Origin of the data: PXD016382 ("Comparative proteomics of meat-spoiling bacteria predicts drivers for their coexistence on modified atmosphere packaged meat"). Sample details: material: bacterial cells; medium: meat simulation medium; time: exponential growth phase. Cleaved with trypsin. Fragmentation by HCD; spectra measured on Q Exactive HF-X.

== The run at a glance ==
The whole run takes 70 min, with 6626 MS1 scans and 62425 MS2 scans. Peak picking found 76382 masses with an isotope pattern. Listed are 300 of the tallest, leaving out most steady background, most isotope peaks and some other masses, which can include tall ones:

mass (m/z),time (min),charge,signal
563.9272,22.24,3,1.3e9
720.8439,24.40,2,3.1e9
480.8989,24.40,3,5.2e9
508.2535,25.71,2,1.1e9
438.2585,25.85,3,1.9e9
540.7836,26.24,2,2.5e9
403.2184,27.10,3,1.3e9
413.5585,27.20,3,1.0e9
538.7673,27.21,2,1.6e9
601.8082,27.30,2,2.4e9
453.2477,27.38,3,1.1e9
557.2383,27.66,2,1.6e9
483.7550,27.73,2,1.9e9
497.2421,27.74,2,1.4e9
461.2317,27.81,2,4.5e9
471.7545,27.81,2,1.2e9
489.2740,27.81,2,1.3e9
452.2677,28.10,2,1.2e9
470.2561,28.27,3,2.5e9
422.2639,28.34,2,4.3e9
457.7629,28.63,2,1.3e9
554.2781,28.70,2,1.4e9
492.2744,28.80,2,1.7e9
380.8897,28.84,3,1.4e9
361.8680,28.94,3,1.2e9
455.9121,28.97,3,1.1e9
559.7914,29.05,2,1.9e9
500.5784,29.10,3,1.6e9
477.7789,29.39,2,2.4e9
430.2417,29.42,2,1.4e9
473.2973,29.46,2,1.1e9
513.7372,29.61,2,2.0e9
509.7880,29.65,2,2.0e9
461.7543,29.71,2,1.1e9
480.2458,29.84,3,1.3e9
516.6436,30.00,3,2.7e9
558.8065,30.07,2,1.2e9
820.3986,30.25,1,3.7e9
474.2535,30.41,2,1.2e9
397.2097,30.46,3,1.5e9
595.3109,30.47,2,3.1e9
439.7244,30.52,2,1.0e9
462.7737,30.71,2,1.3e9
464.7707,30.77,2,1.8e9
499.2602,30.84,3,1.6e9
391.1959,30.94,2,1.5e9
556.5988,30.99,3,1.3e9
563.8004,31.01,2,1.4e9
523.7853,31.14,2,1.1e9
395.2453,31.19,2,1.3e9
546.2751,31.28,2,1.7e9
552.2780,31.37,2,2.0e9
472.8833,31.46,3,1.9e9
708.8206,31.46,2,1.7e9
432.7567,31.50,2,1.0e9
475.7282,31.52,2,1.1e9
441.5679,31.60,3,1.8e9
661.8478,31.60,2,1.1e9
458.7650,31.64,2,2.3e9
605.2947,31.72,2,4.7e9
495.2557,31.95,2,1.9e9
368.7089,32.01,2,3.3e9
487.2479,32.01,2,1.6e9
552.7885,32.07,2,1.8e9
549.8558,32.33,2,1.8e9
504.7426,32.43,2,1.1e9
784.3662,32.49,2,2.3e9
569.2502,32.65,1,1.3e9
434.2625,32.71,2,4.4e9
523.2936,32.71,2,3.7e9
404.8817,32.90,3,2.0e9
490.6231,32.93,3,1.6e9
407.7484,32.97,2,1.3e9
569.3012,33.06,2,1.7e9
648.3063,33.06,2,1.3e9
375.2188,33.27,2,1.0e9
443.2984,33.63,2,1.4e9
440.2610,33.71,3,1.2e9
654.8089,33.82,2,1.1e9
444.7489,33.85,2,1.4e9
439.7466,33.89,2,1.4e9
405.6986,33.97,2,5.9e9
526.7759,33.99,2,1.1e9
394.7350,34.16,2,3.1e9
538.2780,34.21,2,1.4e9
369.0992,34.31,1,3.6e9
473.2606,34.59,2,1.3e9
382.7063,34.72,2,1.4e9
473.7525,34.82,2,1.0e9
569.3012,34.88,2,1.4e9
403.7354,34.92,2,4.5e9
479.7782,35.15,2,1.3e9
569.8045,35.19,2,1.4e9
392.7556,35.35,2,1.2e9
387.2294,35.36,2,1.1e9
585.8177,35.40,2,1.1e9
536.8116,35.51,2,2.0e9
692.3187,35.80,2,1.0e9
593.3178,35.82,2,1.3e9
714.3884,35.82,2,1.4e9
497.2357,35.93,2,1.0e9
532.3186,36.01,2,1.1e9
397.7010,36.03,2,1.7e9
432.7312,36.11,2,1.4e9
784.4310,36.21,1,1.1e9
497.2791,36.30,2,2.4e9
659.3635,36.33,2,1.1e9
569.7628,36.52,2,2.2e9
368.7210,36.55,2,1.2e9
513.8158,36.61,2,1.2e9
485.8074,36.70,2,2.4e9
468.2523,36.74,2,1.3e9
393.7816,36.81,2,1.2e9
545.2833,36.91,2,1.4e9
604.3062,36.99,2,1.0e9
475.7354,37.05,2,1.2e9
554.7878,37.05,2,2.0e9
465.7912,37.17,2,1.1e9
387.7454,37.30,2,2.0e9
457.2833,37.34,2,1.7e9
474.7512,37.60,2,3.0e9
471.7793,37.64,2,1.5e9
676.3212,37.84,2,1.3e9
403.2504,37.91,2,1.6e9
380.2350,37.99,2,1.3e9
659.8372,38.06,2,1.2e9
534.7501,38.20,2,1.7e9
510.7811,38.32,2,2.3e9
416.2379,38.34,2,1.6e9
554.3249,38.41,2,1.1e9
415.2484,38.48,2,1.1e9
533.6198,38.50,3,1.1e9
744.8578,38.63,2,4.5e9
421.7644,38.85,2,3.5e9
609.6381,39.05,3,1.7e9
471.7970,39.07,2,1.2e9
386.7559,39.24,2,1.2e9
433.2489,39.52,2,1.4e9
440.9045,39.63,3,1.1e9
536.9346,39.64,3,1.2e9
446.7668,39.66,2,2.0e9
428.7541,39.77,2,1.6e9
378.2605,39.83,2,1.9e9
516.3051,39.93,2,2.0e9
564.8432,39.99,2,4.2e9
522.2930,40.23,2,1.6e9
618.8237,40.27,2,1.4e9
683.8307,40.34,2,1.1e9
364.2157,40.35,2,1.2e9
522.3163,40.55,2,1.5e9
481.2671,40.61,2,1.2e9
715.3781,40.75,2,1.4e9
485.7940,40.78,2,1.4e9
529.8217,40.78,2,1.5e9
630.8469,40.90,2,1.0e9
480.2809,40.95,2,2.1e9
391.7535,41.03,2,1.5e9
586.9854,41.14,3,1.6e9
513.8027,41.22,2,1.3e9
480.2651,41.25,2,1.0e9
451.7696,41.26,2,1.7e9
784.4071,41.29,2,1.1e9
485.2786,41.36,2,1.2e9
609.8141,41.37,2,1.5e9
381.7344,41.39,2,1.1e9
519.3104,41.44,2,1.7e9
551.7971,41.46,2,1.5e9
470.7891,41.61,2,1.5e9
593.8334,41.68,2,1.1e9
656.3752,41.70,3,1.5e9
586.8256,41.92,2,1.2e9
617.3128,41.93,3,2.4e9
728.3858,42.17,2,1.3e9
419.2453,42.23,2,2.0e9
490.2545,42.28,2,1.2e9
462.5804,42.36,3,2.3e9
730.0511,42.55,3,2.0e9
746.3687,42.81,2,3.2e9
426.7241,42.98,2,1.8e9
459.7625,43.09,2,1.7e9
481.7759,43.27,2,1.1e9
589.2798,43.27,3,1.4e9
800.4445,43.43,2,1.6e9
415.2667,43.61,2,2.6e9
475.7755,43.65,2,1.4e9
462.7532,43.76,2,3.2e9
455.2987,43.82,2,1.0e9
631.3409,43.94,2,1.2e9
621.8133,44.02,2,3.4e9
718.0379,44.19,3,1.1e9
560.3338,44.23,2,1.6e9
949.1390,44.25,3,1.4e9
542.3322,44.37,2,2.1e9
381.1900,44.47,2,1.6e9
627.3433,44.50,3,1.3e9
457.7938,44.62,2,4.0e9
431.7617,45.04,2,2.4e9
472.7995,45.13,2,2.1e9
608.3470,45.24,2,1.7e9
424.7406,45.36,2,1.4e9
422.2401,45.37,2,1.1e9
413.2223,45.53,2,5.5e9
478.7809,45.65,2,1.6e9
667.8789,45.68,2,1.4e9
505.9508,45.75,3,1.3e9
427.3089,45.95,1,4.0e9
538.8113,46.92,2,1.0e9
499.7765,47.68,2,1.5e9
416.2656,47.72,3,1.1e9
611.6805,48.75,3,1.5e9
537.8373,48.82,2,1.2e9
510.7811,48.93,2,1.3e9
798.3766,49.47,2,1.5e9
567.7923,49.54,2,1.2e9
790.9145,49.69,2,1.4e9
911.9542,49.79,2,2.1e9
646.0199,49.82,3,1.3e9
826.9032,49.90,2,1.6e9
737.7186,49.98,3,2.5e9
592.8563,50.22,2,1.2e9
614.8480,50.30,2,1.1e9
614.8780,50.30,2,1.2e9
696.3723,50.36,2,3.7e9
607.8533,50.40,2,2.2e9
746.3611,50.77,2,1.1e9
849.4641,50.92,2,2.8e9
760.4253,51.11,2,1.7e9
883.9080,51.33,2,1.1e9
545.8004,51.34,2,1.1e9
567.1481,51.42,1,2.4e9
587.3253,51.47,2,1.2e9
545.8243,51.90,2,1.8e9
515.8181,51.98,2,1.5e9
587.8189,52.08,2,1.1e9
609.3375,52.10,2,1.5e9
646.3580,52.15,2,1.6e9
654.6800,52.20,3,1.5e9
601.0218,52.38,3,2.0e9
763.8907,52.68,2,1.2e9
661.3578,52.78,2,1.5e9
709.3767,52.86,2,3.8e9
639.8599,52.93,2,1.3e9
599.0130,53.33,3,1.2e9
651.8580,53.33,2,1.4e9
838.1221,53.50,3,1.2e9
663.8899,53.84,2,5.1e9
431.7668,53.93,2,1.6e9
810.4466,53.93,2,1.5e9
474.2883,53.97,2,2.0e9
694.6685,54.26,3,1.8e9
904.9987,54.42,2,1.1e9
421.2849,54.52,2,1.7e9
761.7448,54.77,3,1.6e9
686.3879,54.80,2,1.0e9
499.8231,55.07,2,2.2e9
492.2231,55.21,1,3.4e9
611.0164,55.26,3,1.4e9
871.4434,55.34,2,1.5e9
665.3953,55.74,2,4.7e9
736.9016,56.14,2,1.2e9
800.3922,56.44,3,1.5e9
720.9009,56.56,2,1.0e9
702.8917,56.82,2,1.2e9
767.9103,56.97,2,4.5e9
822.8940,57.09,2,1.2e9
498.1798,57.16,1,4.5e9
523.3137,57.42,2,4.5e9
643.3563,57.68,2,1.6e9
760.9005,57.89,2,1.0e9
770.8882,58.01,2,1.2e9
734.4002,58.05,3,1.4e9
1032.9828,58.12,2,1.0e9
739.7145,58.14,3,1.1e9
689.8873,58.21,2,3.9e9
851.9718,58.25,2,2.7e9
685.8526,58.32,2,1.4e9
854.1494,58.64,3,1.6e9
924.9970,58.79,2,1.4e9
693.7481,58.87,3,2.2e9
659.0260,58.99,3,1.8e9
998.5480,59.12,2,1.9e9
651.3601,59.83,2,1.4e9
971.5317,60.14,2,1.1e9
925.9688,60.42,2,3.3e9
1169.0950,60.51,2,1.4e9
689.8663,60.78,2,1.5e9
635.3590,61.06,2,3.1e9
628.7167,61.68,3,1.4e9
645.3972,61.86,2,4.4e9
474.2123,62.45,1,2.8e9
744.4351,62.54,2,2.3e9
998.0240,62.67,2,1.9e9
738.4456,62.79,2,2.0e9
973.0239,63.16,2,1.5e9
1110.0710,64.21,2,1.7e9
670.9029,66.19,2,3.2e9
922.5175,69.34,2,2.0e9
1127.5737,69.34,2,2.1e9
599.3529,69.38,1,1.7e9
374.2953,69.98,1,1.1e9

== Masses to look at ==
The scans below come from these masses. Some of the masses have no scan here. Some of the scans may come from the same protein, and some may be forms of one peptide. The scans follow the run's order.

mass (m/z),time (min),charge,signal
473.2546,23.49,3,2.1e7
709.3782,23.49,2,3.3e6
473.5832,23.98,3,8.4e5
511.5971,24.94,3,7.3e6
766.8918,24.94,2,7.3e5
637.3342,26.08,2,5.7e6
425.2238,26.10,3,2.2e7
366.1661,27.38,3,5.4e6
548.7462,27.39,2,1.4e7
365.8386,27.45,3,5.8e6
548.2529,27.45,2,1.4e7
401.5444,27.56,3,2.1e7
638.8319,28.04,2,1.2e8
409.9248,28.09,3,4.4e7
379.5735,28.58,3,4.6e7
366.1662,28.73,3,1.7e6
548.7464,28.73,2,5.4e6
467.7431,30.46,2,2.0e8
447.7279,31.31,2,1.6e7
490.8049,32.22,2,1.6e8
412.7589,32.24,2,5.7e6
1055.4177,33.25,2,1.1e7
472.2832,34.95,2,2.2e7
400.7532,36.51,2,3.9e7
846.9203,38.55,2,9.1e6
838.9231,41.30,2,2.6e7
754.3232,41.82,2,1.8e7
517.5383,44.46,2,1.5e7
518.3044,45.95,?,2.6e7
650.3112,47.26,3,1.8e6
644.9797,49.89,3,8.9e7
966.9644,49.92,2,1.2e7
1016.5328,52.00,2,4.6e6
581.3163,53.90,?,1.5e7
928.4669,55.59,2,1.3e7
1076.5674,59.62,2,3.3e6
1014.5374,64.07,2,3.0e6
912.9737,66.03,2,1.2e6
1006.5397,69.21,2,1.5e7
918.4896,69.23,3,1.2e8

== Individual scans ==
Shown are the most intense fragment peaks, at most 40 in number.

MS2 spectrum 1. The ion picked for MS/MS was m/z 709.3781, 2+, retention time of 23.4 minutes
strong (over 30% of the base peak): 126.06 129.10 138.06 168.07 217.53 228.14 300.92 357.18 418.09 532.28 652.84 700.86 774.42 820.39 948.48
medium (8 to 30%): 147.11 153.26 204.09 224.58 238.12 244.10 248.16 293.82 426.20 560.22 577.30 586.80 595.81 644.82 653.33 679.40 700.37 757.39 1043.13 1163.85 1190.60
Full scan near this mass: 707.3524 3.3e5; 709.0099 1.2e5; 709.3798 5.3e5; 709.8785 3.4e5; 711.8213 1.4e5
Explained peaks: 147.11 y1 +K, 248.16 y2 +T, 577.30 y5 +SQN, 820.39 y7 +NE, 948.48 y8 +K, 595.81 y10^2 +EL, 652.84 y11^2 +N, 228.14 b2 +IN, 357.18 b3 +E, 129.10 y1-H2O, 586.80 y10-H2O^2, 700.37 p-H2O^2, 700.86 p-NH3^2
Shortlist:
#1 INELKNESQNTK - firm

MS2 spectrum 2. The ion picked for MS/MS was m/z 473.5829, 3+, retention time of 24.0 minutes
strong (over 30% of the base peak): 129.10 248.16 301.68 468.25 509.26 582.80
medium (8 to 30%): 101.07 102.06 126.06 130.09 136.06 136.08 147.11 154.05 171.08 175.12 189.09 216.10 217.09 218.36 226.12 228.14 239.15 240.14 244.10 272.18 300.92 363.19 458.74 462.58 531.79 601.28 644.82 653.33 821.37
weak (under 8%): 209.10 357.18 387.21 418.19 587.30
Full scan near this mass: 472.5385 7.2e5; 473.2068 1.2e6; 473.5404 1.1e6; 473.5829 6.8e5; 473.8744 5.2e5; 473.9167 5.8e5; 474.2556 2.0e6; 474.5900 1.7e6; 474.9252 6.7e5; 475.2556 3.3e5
Compared with scan 1, the neutral mass is about 0.99 Da heavier. Shared peaks include scan 1's b2, b3, y1 and y2. Moved by the same mass: that scan's y7 to 821.37.
Explained peaks: 147.11 y1 +K, 248.16 y2 +T, 363.19 y3 +N[Deamidated], 821.37 y7, 531.79 y9^2 +LK, 228.14 b2 +IN, 357.18 b3 +E, 129.10 y1-H2O, 130.09 y1-NH3, 587.30 y10-H2O^2, 644.82 y11-NH3^2, 101.07 Q immonium, 102.06 E immonium
Shortlist:
#1 INELKNESQN[Deamidated]TK - good

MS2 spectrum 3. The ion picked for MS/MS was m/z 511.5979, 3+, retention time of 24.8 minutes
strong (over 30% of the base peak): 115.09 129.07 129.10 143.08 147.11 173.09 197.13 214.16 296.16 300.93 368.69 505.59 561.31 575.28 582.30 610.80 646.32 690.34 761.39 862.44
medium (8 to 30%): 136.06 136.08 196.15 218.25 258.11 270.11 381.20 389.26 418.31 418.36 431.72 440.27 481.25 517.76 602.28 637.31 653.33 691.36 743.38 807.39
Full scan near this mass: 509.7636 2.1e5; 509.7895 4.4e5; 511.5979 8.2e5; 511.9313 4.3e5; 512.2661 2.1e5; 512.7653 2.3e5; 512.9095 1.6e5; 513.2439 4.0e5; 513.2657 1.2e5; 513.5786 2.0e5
Explained peaks: 147.11 y1 +K, 389.26 y3 +KN, 761.39 y7, 381.20 y7^2, 862.44 y8 +T, 431.72 y8^2, 517.76 y10^2 +TA, 575.28 y11^2 +D, 610.80 y12^2 +A, 646.32 y13^2 +A, 129.10 y1-H2O, 743.38 y7-H2O, 602.28 y12-NH3^2, 296.16 b3-NH3, 481.25 b5-H2O, 582.30 b6-H2O, 653.33 b7-H2O, 214.16 a2, 505.59 p-H2O^3, 115.09 int(AA-CO), 143.08 int(AA), 173.09 int(TA), 258.11 int(AAD)
Shortlist:
#1 QIAADTATAEGDKNK - firm

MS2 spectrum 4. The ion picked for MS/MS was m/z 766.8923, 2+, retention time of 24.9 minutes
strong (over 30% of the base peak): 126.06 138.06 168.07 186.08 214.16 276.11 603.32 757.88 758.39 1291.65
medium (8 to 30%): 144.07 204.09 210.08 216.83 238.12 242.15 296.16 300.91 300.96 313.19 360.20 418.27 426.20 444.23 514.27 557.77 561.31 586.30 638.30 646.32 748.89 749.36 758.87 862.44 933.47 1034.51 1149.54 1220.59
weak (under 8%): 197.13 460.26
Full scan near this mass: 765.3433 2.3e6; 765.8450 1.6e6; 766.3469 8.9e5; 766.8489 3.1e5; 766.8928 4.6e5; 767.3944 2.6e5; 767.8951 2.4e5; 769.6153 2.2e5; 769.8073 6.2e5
Explained peaks: 561.31 y5, 862.44 y8 +TAE, 933.47 y9 +A, 1034.51 y10 +T, 1149.54 y11 +D, 1220.59 y12 +A, 1291.65 y13 +A, 646.32 y13^2, 242.15 b2 +QI, 313.19 b3 +A, 296.16 b3-NH3, 214.16 a2, 757.88 p-H2O^2, 758.39 p-NH3^2
Shortlist:
#1 QIAADTATAEGDKNK - firm

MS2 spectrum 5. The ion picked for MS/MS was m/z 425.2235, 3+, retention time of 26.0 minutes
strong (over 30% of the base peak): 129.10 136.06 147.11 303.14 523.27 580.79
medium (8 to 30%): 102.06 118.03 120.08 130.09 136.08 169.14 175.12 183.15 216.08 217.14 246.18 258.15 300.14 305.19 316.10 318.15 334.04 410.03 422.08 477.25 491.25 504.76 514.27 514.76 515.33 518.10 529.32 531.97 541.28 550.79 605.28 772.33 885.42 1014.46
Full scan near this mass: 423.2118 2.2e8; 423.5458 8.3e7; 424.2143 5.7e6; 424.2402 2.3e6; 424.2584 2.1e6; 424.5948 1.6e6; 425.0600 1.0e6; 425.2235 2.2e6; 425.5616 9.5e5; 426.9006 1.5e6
Explained peaks: 147.11 y1 +K, 523.27 y8^2, 580.79 y9^2 +D, 885.42 b7, 130.09 y1-NH3, 258.15 y2-H2O, 514.27 y8-H2O^2, 514.76 y8-NH3^2
Shortlist:
#1 IDQREDQLEK - good

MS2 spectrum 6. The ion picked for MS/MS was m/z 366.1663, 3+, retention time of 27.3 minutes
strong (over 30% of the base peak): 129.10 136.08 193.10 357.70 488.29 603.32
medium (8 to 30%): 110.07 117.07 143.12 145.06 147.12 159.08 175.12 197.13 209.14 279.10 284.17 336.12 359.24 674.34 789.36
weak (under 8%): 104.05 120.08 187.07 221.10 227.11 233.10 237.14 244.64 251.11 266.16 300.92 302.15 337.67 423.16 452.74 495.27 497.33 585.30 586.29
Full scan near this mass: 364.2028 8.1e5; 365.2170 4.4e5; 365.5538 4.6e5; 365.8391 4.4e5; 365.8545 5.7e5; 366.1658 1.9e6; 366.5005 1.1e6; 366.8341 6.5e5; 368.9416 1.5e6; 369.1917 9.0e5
Explained peaks: 147.12 y1 +K, 284.17 y2 +H, 244.64 y4^2 +GF, 302.15 y5^2 +N[Deamidated], 674.34 y6 +A, 337.67 y6^2, 789.36 y7 +D, 145.06 b2 +SG, 423.16 b4 +YD, 129.10 y1-H2O, 266.16 y2-H2O, 117.07 a2, 336.12 int(GYD), 110.07 H immonium, 120.08 F immonium, 136.08 Y immonium
Shortlist:
#1 SGYDAN[Deamidated]GFHK - firm

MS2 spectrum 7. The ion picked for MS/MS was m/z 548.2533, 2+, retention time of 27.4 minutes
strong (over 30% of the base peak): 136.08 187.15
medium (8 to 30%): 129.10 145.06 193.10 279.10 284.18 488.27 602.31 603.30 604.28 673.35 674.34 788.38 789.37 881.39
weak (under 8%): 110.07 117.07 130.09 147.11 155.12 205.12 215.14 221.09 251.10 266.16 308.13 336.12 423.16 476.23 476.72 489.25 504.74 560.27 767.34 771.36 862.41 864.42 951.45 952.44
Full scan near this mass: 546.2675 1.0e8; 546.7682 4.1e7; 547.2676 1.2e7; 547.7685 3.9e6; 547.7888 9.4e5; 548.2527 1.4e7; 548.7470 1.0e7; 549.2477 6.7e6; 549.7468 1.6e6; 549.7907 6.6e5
Compared with scan 6, the neutral mass is about 0.99 Da lighter. Shared peaks include scan 6's b2, b4, y1 and y2. Moved by the same mass: scan 6's y6 to 673.35, y7 to 788.38.
Explained peaks: 147.11 y1 +K, 284.18 y2 +H, 488.27 y4 +GF, 602.31 y5 +N, 673.35 y6 +A, 788.38 y7 +D, 951.45 y8 +Y, 476.23 y8^2, 504.74 y9^2 +G, 145.06 b2 +SG, 308.13 b3 +Y, 423.16 b4 +D, 129.10 y1-H2O, 130.09 y1-NH3, 266.16 y2-H2O, 771.36 y7-NH3, 117.07 a2, 193.10 int(GY-CO), 221.09 int(GY), 251.10 int(YD-CO), 279.10 int(YD), 336.12 int(GYD), 110.07 H immonium, 136.08 Y immonium
Shortlist:
#1 SGYDANGFHK - firm

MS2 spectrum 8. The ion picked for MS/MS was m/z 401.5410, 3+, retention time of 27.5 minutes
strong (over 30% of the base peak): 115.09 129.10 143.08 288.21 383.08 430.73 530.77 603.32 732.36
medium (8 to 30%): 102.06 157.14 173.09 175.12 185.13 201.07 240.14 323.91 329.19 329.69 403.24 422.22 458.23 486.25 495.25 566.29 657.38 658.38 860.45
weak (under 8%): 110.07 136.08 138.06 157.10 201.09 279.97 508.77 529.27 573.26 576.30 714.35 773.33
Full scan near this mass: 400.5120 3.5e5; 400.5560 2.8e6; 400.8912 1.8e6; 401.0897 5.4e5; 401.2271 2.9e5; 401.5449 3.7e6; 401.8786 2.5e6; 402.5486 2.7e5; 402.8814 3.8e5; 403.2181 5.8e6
Explained peaks: 175.12 y1 +R, 288.21 y2 +L, 403.24 y3 +D, 603.32 y5 +AE, 732.36 y6 +E, 860.45 y7 +K, 430.73 y7^2, 495.25 y8^2 +E, 530.77 y9^2 +A, 566.29 y10^2 +A, 143.08 b2 +AA, 714.35 y6-H2O, 422.22 y7-NH3^2, 486.25 y8-H2O^2, 115.09 a2, 173.09 int(AE-CO), 201.09 int(AE), 458.23 int(AEKE), 102.06 E immonium
Shortlist:
#1 AAAEKEAEDLR - good

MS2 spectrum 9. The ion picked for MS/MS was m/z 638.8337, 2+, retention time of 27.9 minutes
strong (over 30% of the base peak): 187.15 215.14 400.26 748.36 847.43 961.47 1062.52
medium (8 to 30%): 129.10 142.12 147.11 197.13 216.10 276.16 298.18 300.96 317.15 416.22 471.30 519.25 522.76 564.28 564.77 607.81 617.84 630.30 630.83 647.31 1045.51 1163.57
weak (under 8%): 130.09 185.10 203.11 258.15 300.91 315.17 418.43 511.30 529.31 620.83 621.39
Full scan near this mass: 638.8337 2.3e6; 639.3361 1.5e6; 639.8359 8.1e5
Explained peaks: 147.11 y1 +K, 276.16 y2 +E, 519.25 y4 +NE, 647.31 y5 +Q, 748.36 y6 +T, 847.43 y7 +V, 961.47 y8 +N, 1062.52 y9 +T, 1163.57 y10 +T, 215.14 b2 +IT, 529.31 b5 +TNV, 129.10 y1-H2O, 130.09 y1-NH3, 258.15 y2-H2O, 522.76 y9-H2O^2, 197.13 b2-H2O, 298.18 b3-H2O, 511.30 b5-H2O, 187.15 a2, 185.10 int(TT-H2O), 203.11 int(TT), 216.10 int(TN), 315.17 int(TNV), 317.15 int(TTN)
Shortlist:
#1 ITTNVTQNEEK - firm

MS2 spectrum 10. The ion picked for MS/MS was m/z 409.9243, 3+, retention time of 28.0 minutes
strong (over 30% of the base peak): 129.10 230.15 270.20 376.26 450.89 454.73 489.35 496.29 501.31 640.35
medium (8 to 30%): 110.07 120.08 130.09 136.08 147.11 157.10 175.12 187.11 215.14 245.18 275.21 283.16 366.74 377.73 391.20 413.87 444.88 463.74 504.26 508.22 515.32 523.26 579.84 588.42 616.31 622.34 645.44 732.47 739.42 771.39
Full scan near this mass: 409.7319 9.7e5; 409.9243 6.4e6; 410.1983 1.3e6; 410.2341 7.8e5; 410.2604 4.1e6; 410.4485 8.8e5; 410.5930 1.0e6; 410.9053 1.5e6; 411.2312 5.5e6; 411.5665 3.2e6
Explained peaks: 147.11 y1 +K, 275.21 y2 +K, 376.26 y3 +T, 489.35 y4 +I, 245.18 y4^2, 588.42 y5 +V, 645.44 y6 +G, 732.47 y7 +S, 366.74 y7^2, 270.20 b2 +RL, 496.29 b4 +PE, 640.35 b6 +SG, 739.42 b7 +V, 129.10 y1-H2O, 130.09 y1-NH3, 175.12 b3-H2O^2, 622.34 b6-H2O, 157.10 int(GV), 215.14 int(IT), 230.15 int(TK)
Shortlist:
#1 RLPESGVITKK - firm

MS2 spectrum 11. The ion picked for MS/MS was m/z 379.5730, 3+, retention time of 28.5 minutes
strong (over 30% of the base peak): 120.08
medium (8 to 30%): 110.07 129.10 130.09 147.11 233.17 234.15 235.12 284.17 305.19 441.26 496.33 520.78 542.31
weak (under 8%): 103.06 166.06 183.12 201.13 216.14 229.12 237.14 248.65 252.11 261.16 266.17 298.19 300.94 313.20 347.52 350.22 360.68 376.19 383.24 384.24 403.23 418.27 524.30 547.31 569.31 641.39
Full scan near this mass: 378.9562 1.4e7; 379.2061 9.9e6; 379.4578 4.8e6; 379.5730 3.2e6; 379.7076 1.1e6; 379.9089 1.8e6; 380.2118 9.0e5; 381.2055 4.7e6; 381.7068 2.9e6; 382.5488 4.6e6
Explained peaks: 147.11 y1 +K, 284.17 y2 +H, 383.24 y3 +V, 496.33 y4 +L, 313.20 b3 +RGV, 384.24 b4 +A, 441.26 b5 +G, 542.31 b6 +T, 641.39 b7 +V, 129.10 y1-H2O, 130.09 y1-NH3, 266.17 y2-H2O, 524.30 b6-H2O, 418.27 b9-H2O^2, 350.22 int(LVH), 110.07 H immonium
Shortlist:
#1 RGVAGTVLVHK - firm

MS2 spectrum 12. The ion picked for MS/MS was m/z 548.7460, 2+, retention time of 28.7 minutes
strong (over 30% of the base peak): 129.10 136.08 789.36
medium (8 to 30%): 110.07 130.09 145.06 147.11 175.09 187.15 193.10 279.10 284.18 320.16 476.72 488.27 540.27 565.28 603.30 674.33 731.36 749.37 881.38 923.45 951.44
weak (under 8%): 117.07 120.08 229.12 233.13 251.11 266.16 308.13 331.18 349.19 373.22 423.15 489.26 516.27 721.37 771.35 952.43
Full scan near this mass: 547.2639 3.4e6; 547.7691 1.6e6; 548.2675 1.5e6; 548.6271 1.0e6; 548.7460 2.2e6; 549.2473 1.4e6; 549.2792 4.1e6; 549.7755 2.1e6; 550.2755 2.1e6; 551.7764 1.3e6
Same neutral mass as scan 6, in a different charge state. The peaks in common include that scan's b2, b4, y1, y2, y6 and y7.
Explained peaks: 147.11 y1 +K, 284.18 y2 +H, 488.27 y4 +GF, 603.30 y5 +N[Deamidated], 674.33 y6 +A, 789.36 y7 +D, 952.43 y8 +Y, 476.72 y8^2, 145.06 b2 +SG, 308.13 b3 +Y, 423.15 b4 +D, 129.10 y1-H2O, 130.09 y1-NH3, 266.16 y2-H2O, 771.35 y7-H2O, 117.07 a2, 251.11 int(YD-CO), 279.10 int(YD), 110.07 H immonium, 120.08 F immonium, 136.08 Y immonium
Shortlist:
#1 SGYDAN[Deamidated]GFHK - firm

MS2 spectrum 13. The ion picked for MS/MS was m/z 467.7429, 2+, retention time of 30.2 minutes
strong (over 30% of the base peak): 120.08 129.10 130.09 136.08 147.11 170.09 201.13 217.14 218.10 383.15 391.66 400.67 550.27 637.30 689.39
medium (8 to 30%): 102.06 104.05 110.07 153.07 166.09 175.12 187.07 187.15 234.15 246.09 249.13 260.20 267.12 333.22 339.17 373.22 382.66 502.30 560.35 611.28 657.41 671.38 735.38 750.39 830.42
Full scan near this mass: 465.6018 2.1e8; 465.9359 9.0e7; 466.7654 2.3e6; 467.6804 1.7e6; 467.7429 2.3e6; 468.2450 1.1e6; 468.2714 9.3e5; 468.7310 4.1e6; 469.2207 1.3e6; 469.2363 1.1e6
Explained peaks: 147.11 y1 +K, 234.15 y2 +S, 333.22 y3 +V, 560.35 y5 +QV, 689.39 y6 +E, 246.09 b2 +NM, 129.10 y1-H2O, 130.09 y1-NH3, 671.38 y6-H2O, 218.10 a2, 102.06 E immonium, 104.05 M immonium
Shortlist:
#1 NMEQVVSK - firm

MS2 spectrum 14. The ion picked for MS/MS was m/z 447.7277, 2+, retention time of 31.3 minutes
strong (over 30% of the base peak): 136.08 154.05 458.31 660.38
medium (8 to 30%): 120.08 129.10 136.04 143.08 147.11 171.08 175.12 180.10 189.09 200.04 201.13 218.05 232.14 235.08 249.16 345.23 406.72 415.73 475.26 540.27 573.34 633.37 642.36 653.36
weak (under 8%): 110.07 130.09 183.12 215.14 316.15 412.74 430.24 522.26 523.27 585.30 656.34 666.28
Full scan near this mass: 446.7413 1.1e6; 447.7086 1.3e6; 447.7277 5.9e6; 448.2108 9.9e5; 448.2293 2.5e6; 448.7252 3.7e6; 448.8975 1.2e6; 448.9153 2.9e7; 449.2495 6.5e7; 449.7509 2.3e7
Explained peaks: 175.12 y1 +R, 232.14 y2 +G, 345.23 y3 +I, 458.31 y4 +I, 573.34 y5 +D, 660.38 y6 +S, 235.08 b2 +SM[Oxidation], 642.36 y6-H2O, 171.08 b2-CH4SO, 415.73 p-CH4SO^2, 316.15 int(SDI)
Shortlist:
#1 SM[Oxidation]SDIIGR - firm

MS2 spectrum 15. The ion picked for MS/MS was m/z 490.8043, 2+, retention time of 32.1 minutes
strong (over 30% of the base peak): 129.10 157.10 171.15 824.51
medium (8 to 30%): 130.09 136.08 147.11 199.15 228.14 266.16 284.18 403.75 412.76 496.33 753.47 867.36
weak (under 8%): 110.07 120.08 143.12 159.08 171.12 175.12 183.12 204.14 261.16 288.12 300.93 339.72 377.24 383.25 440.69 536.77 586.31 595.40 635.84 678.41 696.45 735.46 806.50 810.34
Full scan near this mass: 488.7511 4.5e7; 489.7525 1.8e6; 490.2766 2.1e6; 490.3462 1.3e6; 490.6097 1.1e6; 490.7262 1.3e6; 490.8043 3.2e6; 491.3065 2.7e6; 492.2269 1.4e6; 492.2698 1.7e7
Relative to scan 11, the neutral mass is about 156.10 Da lighter. Recurring here: scan 11's y1, y2, y3 and y4. Shifted by that mass: that scan's b3 to 157.10 (b2 here), b4 to 228.14 (b3 here).
Explained peaks: 147.11 y1 +K, 284.18 y2 +H, 383.25 y3 +V, 496.33 y4 +L, 595.40 y5 +V, 696.45 y6 +T, 753.47 y7 +G, 377.24 y7^2, 824.51 y8 +A, 412.76 y8^2, 157.10 b2 +GV, 228.14 b3 +A, 130.09 y1-NH3, 266.16 y2-H2O, 339.72 y6-H2O^2, 735.46 y7-H2O, 806.50 y8-H2O, 403.75 y8-H2O^2, 129.10 a2, 143.12 int(VA-CO), 159.08 int(GT), 171.12 int(VA), 110.07 H immonium
Shortlist:
#1 GVAGTVLVHK - firm

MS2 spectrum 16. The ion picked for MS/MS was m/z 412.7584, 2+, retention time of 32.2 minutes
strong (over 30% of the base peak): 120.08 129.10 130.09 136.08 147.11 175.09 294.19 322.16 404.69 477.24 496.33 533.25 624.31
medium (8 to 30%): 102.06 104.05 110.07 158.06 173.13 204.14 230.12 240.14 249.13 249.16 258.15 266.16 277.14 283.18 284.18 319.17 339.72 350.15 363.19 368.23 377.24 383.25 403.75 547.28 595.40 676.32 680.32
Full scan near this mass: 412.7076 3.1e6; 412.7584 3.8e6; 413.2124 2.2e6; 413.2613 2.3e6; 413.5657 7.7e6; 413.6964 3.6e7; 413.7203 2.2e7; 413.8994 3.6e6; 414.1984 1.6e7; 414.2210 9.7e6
Against scan 15, the neutral mass is about 156.09 Da lighter. The two peak together, so the shorter may have broken off the longer in the ion source. The peaks in common include scan 15's y1, y2, y3, y4, y5 and y7^2.
Explained peaks: 147.11 y1 +K, 284.18 y2 +H, 383.25 y3 +V, 496.33 y4 +L, 595.40 y5 +V, 377.24 y7^2 +GT, 230.12 b3 +AGT, 129.10 y1-H2O, 130.09 y1-NH3, 266.16 y2-H2O, 339.72 y6-H2O^2, 368.23 y7-H2O^2, 403.75 p-H2O^2, 240.14 int(GTV-H2O), 258.15 int(GTV), 110.07 H immonium
Shortlist:
#1 AGTVLVHK - firm

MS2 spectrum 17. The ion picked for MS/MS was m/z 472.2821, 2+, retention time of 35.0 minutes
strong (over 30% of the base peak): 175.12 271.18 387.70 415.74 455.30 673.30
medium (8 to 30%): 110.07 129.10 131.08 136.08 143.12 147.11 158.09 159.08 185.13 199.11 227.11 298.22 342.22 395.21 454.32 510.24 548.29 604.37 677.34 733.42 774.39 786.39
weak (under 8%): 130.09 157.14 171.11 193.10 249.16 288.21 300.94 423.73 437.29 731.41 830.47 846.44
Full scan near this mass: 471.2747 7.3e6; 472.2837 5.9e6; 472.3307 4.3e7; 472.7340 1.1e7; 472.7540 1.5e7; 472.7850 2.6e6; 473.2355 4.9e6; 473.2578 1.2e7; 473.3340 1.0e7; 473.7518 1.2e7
Explained peaks: 147.11 y1 +K, 604.37 y6, 733.42 y7 +E, 830.47 y8 +P, 415.74 y8^2, 129.10 y1-H2O, 130.09 y1-NH3
Shortlist:
#1 LPESGVITK - good
Apparently also in the isolation window: SAIYDGYR, 2+, precursor 472.73. Ions: 159.08 b2, 175.12 y1, 395.21 y3, 510.24 y4, 673.30 y5, 786.39 y6

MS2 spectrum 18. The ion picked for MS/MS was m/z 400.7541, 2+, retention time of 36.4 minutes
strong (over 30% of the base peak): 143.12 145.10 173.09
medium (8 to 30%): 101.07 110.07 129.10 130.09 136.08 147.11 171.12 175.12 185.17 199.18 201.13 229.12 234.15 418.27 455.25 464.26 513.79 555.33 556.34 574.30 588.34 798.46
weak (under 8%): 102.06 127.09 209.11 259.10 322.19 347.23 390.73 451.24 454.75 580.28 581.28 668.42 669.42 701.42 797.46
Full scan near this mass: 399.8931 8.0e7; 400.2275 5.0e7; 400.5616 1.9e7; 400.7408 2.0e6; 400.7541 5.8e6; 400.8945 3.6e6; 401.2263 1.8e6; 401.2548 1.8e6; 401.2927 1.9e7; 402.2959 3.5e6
Explained peaks: 147.11 y1 +K, 588.34 y6, 701.42 y7 +L, 130.09 y1-NH3, 201.13 y2-NH3, 185.17 a2
Shortlist:
#1 VLAADLAK - good

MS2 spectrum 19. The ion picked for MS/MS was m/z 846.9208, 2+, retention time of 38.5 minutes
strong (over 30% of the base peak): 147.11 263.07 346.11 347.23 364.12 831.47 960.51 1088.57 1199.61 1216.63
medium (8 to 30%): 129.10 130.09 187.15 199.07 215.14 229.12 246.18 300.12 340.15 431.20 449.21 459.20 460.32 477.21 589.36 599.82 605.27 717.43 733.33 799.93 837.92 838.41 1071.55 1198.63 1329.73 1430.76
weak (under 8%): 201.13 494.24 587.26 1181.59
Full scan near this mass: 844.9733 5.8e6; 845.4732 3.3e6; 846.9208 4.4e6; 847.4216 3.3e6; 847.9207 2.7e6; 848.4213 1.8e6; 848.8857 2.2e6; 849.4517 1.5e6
Explained peaks: 147.11 y1 +K, 246.18 y2 +V, 347.23 y3 +T, 460.32 y4 +L, 589.36 y5 +E, 717.43 y6 +Q, 831.47 y7 +N, 960.51 y8 +E, 1088.57 y9 +Q, 1216.63 y10 +Q, 1329.73 y11 +L, 1430.76 y12 +T, 263.07 b2 +M[Oxidation]D, 364.12 b3 +T, 477.21 b4 +L, 605.27 b5 +Q, 733.33 b6 +Q, 129.10 y1-H2O, 130.09 y1-NH3, 1071.55 y9-NH3, 1198.63 y10-H2O, 1199.61 y10-NH3, 599.82 y10-H2O^2, 199.07 b2-CH4SO, 300.12 b3-CH4SO, 346.11 b3-H2O, 459.20 b4-H2O, 587.26 b5-H2O, 449.21 a4, 837.92 p-H2O^2, 838.41 p-NH3^2, 187.15 int(TL-CO), 201.13 int(TV), 215.14 int(TL)
Shortlist:
#1 M[Oxidation]DTLQQENQELTVK - firm

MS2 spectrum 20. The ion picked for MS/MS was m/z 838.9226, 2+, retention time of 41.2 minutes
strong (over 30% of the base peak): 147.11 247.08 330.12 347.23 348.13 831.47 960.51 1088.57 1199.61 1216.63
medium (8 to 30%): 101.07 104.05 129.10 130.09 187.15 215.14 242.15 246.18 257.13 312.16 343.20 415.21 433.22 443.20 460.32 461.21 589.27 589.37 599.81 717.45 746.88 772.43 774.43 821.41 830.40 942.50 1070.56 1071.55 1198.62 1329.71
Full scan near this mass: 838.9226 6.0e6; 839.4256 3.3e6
Against scan 19, this peptide measures about 16.00 Da lighter. Recurring here: scan 19's y3, y4, y5, y7, y8, y9, y10 and y11. Shifted by that mass: scan 19's b2 to 247.08, b3 to 348.13, b4 to 461.21, b5 to 589.27.
Explained peaks: 147.11 y1 +K, 246.18 y2 +V, 347.23 y3 +T, 460.32 y4 +L, 589.37 y5 +E, 831.47 y7 +NQ, 960.51 y8 +E, 1088.57 y9 +Q, 1216.63 y10 +Q, 1329.71 y11 +L, 247.08 b2 +MD, 348.13 b3 +T, 461.21 b4 +L, 589.27 b5 +Q, 129.10 y1-H2O, 130.09 y1-NH3, 942.50 y8-H2O, 1070.56 y9-H2O, 1071.55 y9-NH3, 1198.62 y10-H2O, 1199.61 y10-NH3, 599.81 y10-H2O^2, 330.12 b3-H2O, 443.20 b4-H2O, 433.22 a4, 830.40 p-NH3^2, 187.15 int(TL-CO), 215.14 int(TL), 242.15 int(LQ), 257.13 int(QQ), 343.20 int(TLQ), 101.07 Q immonium, 104.05 M immonium
Shortlist:
#1 MDTLQQENQELTVK - firm

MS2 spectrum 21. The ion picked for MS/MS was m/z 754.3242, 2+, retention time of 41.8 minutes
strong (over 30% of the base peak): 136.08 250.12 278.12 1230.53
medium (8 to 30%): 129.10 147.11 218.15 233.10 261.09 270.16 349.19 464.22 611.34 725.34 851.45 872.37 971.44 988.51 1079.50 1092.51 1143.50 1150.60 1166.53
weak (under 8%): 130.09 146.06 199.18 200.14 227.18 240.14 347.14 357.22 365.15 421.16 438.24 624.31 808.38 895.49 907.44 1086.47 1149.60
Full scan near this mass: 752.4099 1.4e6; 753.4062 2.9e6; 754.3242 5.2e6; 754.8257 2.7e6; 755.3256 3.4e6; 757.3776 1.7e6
Explained peaks: 147.11 y1 +K, 218.15 y2 +A, 349.19 y3 +M, 464.22 y4 +D, 725.34 y6 +NF, 872.37 y7 +M[Oxidation], 971.44 y8 +V, 1086.47 y9 +D, 1143.50 y10 +G, 1230.53 y11 +S, 278.12 b2 +NY, 365.15 b3 +S, 129.10 y1-H2O, 130.09 y1-NH3, 200.14 y2-H2O, 808.38 y7-CH4SO, 907.44 y8-CH4SO, 1079.50 y10-CH4SO, 1166.53 y11-CH4SO, 261.09 b2-NH3, 347.14 b3-H2O, 250.12 a2, 136.08 Y immonium
Shortlist:
#1 NYSGDVM[Oxidation]NFDMAK - firm

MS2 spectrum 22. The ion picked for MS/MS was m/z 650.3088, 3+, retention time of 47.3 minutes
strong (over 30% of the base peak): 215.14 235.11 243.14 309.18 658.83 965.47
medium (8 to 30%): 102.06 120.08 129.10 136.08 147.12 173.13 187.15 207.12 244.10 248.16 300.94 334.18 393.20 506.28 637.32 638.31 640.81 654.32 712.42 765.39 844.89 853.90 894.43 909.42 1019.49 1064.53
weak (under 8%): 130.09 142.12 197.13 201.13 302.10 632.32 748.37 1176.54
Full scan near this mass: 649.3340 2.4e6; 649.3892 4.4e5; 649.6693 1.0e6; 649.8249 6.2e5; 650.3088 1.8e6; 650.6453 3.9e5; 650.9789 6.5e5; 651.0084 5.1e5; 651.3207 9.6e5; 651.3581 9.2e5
Explained peaks: 147.12 y1 +K, 248.16 y2 +T, 654.32 y5 +NYE, 1019.49 y8 +DHL, 853.90 y13^2, 243.14 b2 +LE, 129.10 y1-H2O, 130.09 y1-NH3, 658.83 y10-H2O^2, 844.89 y13-H2O^2, 909.42 y14-H2O^2, 215.14 a2, 102.06 E immonium, 136.08 Y immonium
Shortlist:
#1 LEENEW[Oxidation]LDHLNYETK - speculative

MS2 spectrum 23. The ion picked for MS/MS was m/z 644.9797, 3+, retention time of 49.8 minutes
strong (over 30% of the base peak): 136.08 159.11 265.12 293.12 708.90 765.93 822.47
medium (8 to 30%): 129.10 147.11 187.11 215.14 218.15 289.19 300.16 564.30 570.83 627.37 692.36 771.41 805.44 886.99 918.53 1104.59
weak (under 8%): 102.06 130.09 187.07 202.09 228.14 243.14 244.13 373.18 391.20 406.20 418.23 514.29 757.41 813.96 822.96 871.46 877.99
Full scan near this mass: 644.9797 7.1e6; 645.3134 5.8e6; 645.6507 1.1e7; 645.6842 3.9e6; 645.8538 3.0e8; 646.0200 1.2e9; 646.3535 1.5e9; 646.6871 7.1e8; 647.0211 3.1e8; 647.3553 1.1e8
Explained peaks: 147.11 y1 +K, 243.14 b2 +LE, 130.09 y1-NH3, 215.14 a2, 136.08 Y immonium
Shortlist:
#1 LEENEWLDHLNYETK - tentative

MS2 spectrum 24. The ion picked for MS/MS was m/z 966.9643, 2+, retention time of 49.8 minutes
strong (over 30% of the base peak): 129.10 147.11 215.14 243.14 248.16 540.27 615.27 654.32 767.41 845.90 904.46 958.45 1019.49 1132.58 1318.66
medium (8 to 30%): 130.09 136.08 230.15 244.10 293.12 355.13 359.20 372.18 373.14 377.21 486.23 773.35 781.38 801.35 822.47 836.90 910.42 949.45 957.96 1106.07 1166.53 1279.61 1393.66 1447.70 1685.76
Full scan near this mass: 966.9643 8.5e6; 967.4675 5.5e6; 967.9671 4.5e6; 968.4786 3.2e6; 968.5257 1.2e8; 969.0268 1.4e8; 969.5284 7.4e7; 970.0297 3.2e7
Explained peaks: 147.11 y1 +K, 248.16 y2 +T, 377.21 y3 +E, 540.27 y4 +Y, 654.32 y5 +N, 767.41 y6 +L, 904.46 y7 +H, 1019.49 y8 +D, 1132.58 y9 +L, 1318.66 y10 +W, 1447.70 y11 +E, 781.38 y12^2 +N, 845.90 y13^2 +E, 910.42 y14^2 +E, 243.14 b2 +LE, 372.18 b3 +E, 486.23 b4 +N, 615.27 b5 +E, 801.35 b6 +W, 1166.53 b9 +LDH, 1279.61 b10 +L, 1393.66 b11 +N, 1685.76 b13 +YE, 129.10 y1-H2O, 130.09 y1-NH3, 230.15 y2-H2O, 359.20 y3-H2O, 836.90 y13-H2O^2, 215.14 a2, 773.35 a6, 957.96 p-H2O^2, 958.45 p-NH3^2, 244.10 int(EN), 293.12 int(YE), 355.13 int(EEN-H2O), 373.14 int(EEN), 136.08 Y immonium
Shortlist:
#1 LEENEWLDHLNYETK - firm

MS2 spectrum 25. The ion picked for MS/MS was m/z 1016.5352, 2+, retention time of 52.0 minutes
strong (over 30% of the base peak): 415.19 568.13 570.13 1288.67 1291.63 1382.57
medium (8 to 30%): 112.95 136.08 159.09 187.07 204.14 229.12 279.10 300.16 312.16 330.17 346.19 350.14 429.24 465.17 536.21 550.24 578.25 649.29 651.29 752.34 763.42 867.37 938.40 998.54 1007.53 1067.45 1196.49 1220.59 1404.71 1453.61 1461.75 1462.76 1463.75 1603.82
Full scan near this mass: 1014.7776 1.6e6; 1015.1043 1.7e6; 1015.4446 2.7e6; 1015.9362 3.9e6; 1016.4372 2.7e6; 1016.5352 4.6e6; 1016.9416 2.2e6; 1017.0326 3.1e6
Explained peaks: 1220.59 y12, 1291.63 y13 +A, 1404.71 y14 +I, 1603.82 y16 +AQ, 330.17 b3 +ESI, 429.24 b4 +V, 312.16 b3-H2O
Shortlist:
#1 ESIVAQIAADTATAEGDKNK - good

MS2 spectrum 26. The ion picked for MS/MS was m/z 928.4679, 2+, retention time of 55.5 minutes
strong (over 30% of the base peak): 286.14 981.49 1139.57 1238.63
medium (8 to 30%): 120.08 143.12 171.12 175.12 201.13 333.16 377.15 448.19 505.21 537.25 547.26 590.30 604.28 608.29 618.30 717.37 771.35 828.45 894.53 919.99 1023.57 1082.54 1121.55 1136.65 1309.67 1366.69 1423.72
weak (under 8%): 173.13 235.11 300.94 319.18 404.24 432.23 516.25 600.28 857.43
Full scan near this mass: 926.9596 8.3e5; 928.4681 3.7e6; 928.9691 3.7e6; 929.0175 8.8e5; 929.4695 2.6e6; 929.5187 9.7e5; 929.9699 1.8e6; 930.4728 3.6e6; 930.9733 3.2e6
Explained peaks: 175.12 y1 +R, 319.18 y3 +SG, 537.25 y5 +SM, 608.29 y6 +A, 771.35 y7 +Y, 981.49 y9 +PI, 1082.54 y10 +T, 1139.57 y11 +G, 1238.63 y12 +V, 1309.67 y13 +A, 1366.69 y14 +G, 1423.72 y15 +G, 171.12 b2 +GI, 286.14 b3 +D, 547.26 b6 +FGG, 618.30 b7 +A, 717.37 b8 +V, 1121.55 y11-H2O, 600.28 b7-H2O, 857.43 b10-H2O, 143.12 a2, 590.30 a7, 235.11 int(YA), 333.16 int(FGGA), 377.15 int(DFGG), 120.08 F immonium
Shortlist:
#1 GIDFGGAVGTPIYASMSGR - firm

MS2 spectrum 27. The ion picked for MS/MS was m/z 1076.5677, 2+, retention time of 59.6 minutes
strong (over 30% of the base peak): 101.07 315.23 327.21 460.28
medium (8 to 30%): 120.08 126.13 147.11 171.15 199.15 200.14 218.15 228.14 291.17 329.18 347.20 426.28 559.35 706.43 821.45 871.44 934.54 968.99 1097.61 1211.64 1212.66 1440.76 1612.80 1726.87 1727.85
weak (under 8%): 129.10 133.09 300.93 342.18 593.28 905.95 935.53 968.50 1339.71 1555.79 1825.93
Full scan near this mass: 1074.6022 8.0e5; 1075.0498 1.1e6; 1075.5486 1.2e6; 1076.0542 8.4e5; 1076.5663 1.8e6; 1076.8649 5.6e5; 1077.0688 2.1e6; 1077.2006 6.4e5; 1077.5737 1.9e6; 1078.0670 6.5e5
Explained peaks: 147.11 y1 +K, 218.15 y2 +A, 347.20 y3 +E, 460.28 y4 +L, 559.35 y5 +V, 706.43 y6 +F, 821.45 y7 +D, 934.54 y8 +I, 1097.61 y9 +Y, 1211.64 y10 +N, 1339.71 y11 +Q, 1440.76 y12 +T, 1555.79 y13 +D, 1612.80 y14 +G, 1726.87 y15 +N, 1825.93 y16 +V, 199.15 b2 +VV, 327.21 b3 +Q, 426.28 b4 +V, 129.10 y1-H2O, 200.14 y2-H2O, 329.18 y3-H2O, 968.50 y17-H2O^2, 968.99 y17-NH3^2, 171.15 a2, 228.14 int(VQ), 342.18 int(QVN), 101.07 Q immonium, 120.08 F immonium
Shortlist:
#1 VVQVNGDTQNYIDFVLEAK - firm

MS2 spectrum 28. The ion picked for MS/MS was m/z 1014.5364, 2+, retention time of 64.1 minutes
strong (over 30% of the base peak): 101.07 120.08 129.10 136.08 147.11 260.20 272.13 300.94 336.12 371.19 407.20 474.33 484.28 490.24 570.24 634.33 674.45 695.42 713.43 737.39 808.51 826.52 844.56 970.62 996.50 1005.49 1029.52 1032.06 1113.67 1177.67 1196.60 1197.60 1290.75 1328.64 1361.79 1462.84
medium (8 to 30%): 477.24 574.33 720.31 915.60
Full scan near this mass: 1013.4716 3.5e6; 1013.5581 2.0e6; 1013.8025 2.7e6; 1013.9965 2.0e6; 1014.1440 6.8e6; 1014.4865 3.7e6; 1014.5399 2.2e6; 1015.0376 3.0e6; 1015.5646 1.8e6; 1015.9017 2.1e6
Explained peaks: 147.11 y1 +K, 260.20 y2 +I, 474.33 y4 +TL, 674.45 y6 +SL, 844.56 y8 +GL, 915.60 y9 +A, 1177.67 y11 +DM[Oxidation], 1290.75 y12 +I, 1361.79 y13 +A, 1462.84 y14 +T, 272.13 b3 +VGD, 1113.67 y11-CH4SO, 720.31 b7-H2O, 129.10 a2, 336.12 int(GDY), 136.08 Y immonium
Shortlist:
#1 VGDYMTAIDM[Oxidation]AGLSLTLIK - firm

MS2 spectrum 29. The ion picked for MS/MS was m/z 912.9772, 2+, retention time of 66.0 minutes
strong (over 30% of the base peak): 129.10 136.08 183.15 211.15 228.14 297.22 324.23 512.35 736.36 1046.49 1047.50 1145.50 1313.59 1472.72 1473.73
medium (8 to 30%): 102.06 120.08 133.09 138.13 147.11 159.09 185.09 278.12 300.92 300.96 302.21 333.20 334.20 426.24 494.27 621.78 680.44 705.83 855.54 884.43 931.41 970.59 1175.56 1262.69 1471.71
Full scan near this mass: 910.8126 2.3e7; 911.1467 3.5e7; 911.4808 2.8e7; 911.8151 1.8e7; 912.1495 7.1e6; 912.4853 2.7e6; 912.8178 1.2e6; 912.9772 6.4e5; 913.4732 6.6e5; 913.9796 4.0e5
Explained peaks: 302.21 y3 +LGL, 512.35 y5 +PL, 680.44 y7 +PA, 931.41 b10, 1145.50 b12 +VD, 1313.59 b14 +PA
Shortlist:
#1 TAQDGGMGNVVDPAPLLGL - tentative

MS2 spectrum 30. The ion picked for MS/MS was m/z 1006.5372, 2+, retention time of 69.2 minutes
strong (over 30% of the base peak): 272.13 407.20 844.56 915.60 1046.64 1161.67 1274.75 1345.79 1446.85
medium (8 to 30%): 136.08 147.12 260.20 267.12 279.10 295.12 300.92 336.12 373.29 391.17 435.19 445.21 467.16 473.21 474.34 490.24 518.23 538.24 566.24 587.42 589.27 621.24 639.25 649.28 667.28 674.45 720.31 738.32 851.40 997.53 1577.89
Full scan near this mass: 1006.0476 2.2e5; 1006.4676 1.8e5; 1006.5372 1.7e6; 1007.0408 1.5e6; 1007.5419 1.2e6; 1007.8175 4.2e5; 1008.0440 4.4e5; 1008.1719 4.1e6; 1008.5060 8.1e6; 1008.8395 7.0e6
Relative to scan 28, this peptide measures about 16.00 Da lighter. Recurring here: scan 28's b3, y1, y2, y4, y6, y8 and y9. Moved by the same mass: that scan's y11 to 1161.67, y12 to 1274.75, y13 to 1345.79, y14 to 1446.85.
Explained peaks: 147.12 y1 +K, 260.20 y2 +I, 373.29 y3 +L, 474.34 y4 +T, 587.42 y5 +L, 674.45 y6 +S, 844.56 y8 +GL, 915.60 y9 +A, 1046.64 y10 +M, 1161.67 y11 +D, 1274.75 y12 +I, 1345.79 y13 +A, 1446.85 y14 +T, 1577.89 y15 +M, 272.13 b3 +VGD, 435.19 b4 +Y, 566.24 b5 +M, 667.28 b6 +T, 738.32 b7 +A, 851.40 b8 +I, 649.28 b6-H2O, 720.31 b7-H2O, 407.20 a4, 538.24 a5, 997.53 p-H2O^2, 267.12 int(YM-CO), 279.10 int(DY), 295.12 int(YM), 336.12 int(GDY), 136.08 Y immonium
Shortlist:
#1 VGDYMTAIDMAGLSLTLIK - firm

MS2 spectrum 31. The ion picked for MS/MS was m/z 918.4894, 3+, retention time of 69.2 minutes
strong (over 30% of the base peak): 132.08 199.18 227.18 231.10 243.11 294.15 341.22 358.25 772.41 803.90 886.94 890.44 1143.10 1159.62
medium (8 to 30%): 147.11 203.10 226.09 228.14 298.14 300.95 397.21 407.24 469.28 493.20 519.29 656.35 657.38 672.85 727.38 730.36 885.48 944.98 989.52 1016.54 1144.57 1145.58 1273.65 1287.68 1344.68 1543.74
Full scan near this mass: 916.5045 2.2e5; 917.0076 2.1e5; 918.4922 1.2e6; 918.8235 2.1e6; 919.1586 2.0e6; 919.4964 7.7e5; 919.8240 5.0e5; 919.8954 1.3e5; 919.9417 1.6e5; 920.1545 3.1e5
Explained peaks: 147.11 y1 +K, 519.29 y5, 656.35 y6 +H, 727.38 y7 +A, 890.44 y8 +Y, 989.52 y9 +V, 1159.62 y11 +GL, 1287.68 y12 +Q, 944.98 y17^2, 1143.10 y21^2, 227.18 b2 +II, 341.22 b3 +N, 469.28 b4 +Q, 886.94 y16-NH3^2, 199.18 a2, 228.14 int(IN), 243.11 int(NQ), 298.14 int(PEA), 397.21 int(PEAV)
Shortlist:
#1 IINQPEAVVEEMLQGLVYAHGDSIK - good

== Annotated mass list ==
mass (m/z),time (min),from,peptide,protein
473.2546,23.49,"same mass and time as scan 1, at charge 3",INELKNESQNTK,Peptidoglycan DD-metalloendopeptidase family protein (A0AAW9JQR9)
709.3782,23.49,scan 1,INELKNESQNTK,Peptidoglycan DD-metalloendopeptidase family protein (A0AAW9JQR9)
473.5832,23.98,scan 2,INELKNESQN[Deamidated]TK,Peptidoglycan DD-metalloendopeptidase family protein (A0AAW9JQR9)
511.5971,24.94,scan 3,QIAADTATAEGDKNK,Peptidoglycan DD-metalloendopeptidase family protein (A0AAW9JQR9)
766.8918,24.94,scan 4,QIAADTATAEGDKNK,Peptidoglycan DD-metalloendopeptidase family protein (A0AAW9JQR9)
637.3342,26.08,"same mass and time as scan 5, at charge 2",IDQREDQLEK,Peptidoglycan DD-metalloendopeptidase family protein (A0AAW9JQR9)
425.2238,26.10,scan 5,IDQREDQLEK,Peptidoglycan DD-metalloendopeptidase family protein (A0AAW9JQR9)
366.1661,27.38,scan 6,SGYDAN[Deamidated]GFHK,Peptidoglycan DD-metalloendopeptidase family protein (A0AAW9JQR9)
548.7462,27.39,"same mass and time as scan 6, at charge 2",SGYDAN[Deamidated]GFHK,Peptidoglycan DD-metalloendopeptidase family protein (A0AAW9JQR9)
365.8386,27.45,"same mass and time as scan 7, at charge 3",SGYDANGFHK,Peptidoglycan DD-metalloendopeptidase family protein (A0AAW9JQR9)
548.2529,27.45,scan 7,SGYDANGFHK,Peptidoglycan DD-metalloendopeptidase family protein (A0AAW9JQR9)
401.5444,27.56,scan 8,AAAEKEAEDLR,Peptidoglycan DD-metalloendopeptidase family protein (A0AAW9JQR9)
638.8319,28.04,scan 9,ITTNVTQNEEK,Peptidoglycan DD-metalloendopeptidase family protein (A0AAW9JQR9)
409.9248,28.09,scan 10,RLPESGVITKK,dhaK
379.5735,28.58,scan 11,RGVAGTVLVHK,dhaK
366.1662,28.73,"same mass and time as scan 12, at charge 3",SGYDAN[Deamidated]GFHK,Peptidoglycan DD-metalloendopeptidase family protein (A0AAW9JQR9)
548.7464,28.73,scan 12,SGYDAN[Deamidated]GFHK,Peptidoglycan DD-metalloendopeptidase family protein (A0AAW9JQR9)
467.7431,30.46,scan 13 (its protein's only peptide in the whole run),NMEQVVSK,ATP-binding protein (A0AAW9JLC4) (rests on one peptide)
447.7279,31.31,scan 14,SM[Oxidation]SDIIGR,Peptidoglycan DD-metalloendopeptidase family protein (A0AAW9JQR9)
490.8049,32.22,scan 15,GVAGTVLVHK,dhaK
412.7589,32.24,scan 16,AGTVLVHK,dhaK
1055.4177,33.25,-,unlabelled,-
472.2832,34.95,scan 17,LPESGVITK,dhaK
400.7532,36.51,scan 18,VLAADLAK,Peptidoglycan DD-metalloendopeptidase family protein (A0AAW9JQR9)
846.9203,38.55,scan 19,M[Oxidation]DTLQQENQELTVK,Peptidoglycan DD-metalloendopeptidase family protein (A0AAW9JQR9)
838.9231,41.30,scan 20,MDTLQQENQELTVK,Peptidoglycan DD-metalloendopeptidase family protein (A0AAW9JQR9)
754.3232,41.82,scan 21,NYSGDVM[Oxidation]NFDMAK,dhaK
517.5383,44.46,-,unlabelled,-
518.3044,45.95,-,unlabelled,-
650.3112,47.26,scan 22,LEENEW[Oxidation]LDHLNYETK (only a guess),"dhaK, if the peptide is right"
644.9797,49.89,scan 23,LEENEWLDHLNYETK (uncertain),"dhaK, if the peptide is right"
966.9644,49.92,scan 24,LEENEWLDHLNYETK,dhaK
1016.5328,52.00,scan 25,ESIVAQIAADTATAEGDKNK,Peptidoglycan DD-metalloendopeptidase family protein (A0AAW9JQR9)
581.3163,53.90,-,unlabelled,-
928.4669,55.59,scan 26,GIDFGGAVGTPIYASMSGR,Peptidoglycan DD-metalloendopeptidase family protein (A0AAW9JQR9)
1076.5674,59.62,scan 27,VVQVNGDTQNYIDFVLEAK,Peptidoglycan DD-metalloendopeptidase family protein (A0AAW9JQR9)
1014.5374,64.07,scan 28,VGDYMTAIDM[Oxidation]AGLSLTLIK,dhaK
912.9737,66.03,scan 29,TAQDGGMGNVVDPAPLLGL (uncertain),"Peptidoglycan DD-metalloendopeptidase family protein (A0AAW9JQR9), if the peptide is right"
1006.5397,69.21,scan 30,VGDYMTAIDMAGLSLTLIK,dhaK
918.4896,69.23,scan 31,IINQPEAVVEEMLQGLVYAHGDSIK,dhaK

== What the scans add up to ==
- Scans 1, 2, 3, 4, 5, 6, 7, 8, 9, 12, 14, 18, 19, 20, 25, 26 and 27: 12 peptides of Peptidoglycan DD-metalloendopeptidase family protein (RAK27_03145, A0AAW9JQR9). These scans cover residues 41-52, 58-68, 83-106, 110-136, 177-184, 197-216, 222-232 and 306-334 of its 422 residues. Scan 29 may belong here too.
- Scans 10, 11, 15, 16, 17, 21, 24, 28, 30 and 31: 9 peptides of Dihydroxyacetone kinase subunit DhaK (dhaK, A0AAW9KC19). These scans cover residues 4-39, 105-117, 148-158 and 292-325 of its 329 residues. Scans 22 and 23 may belong here too.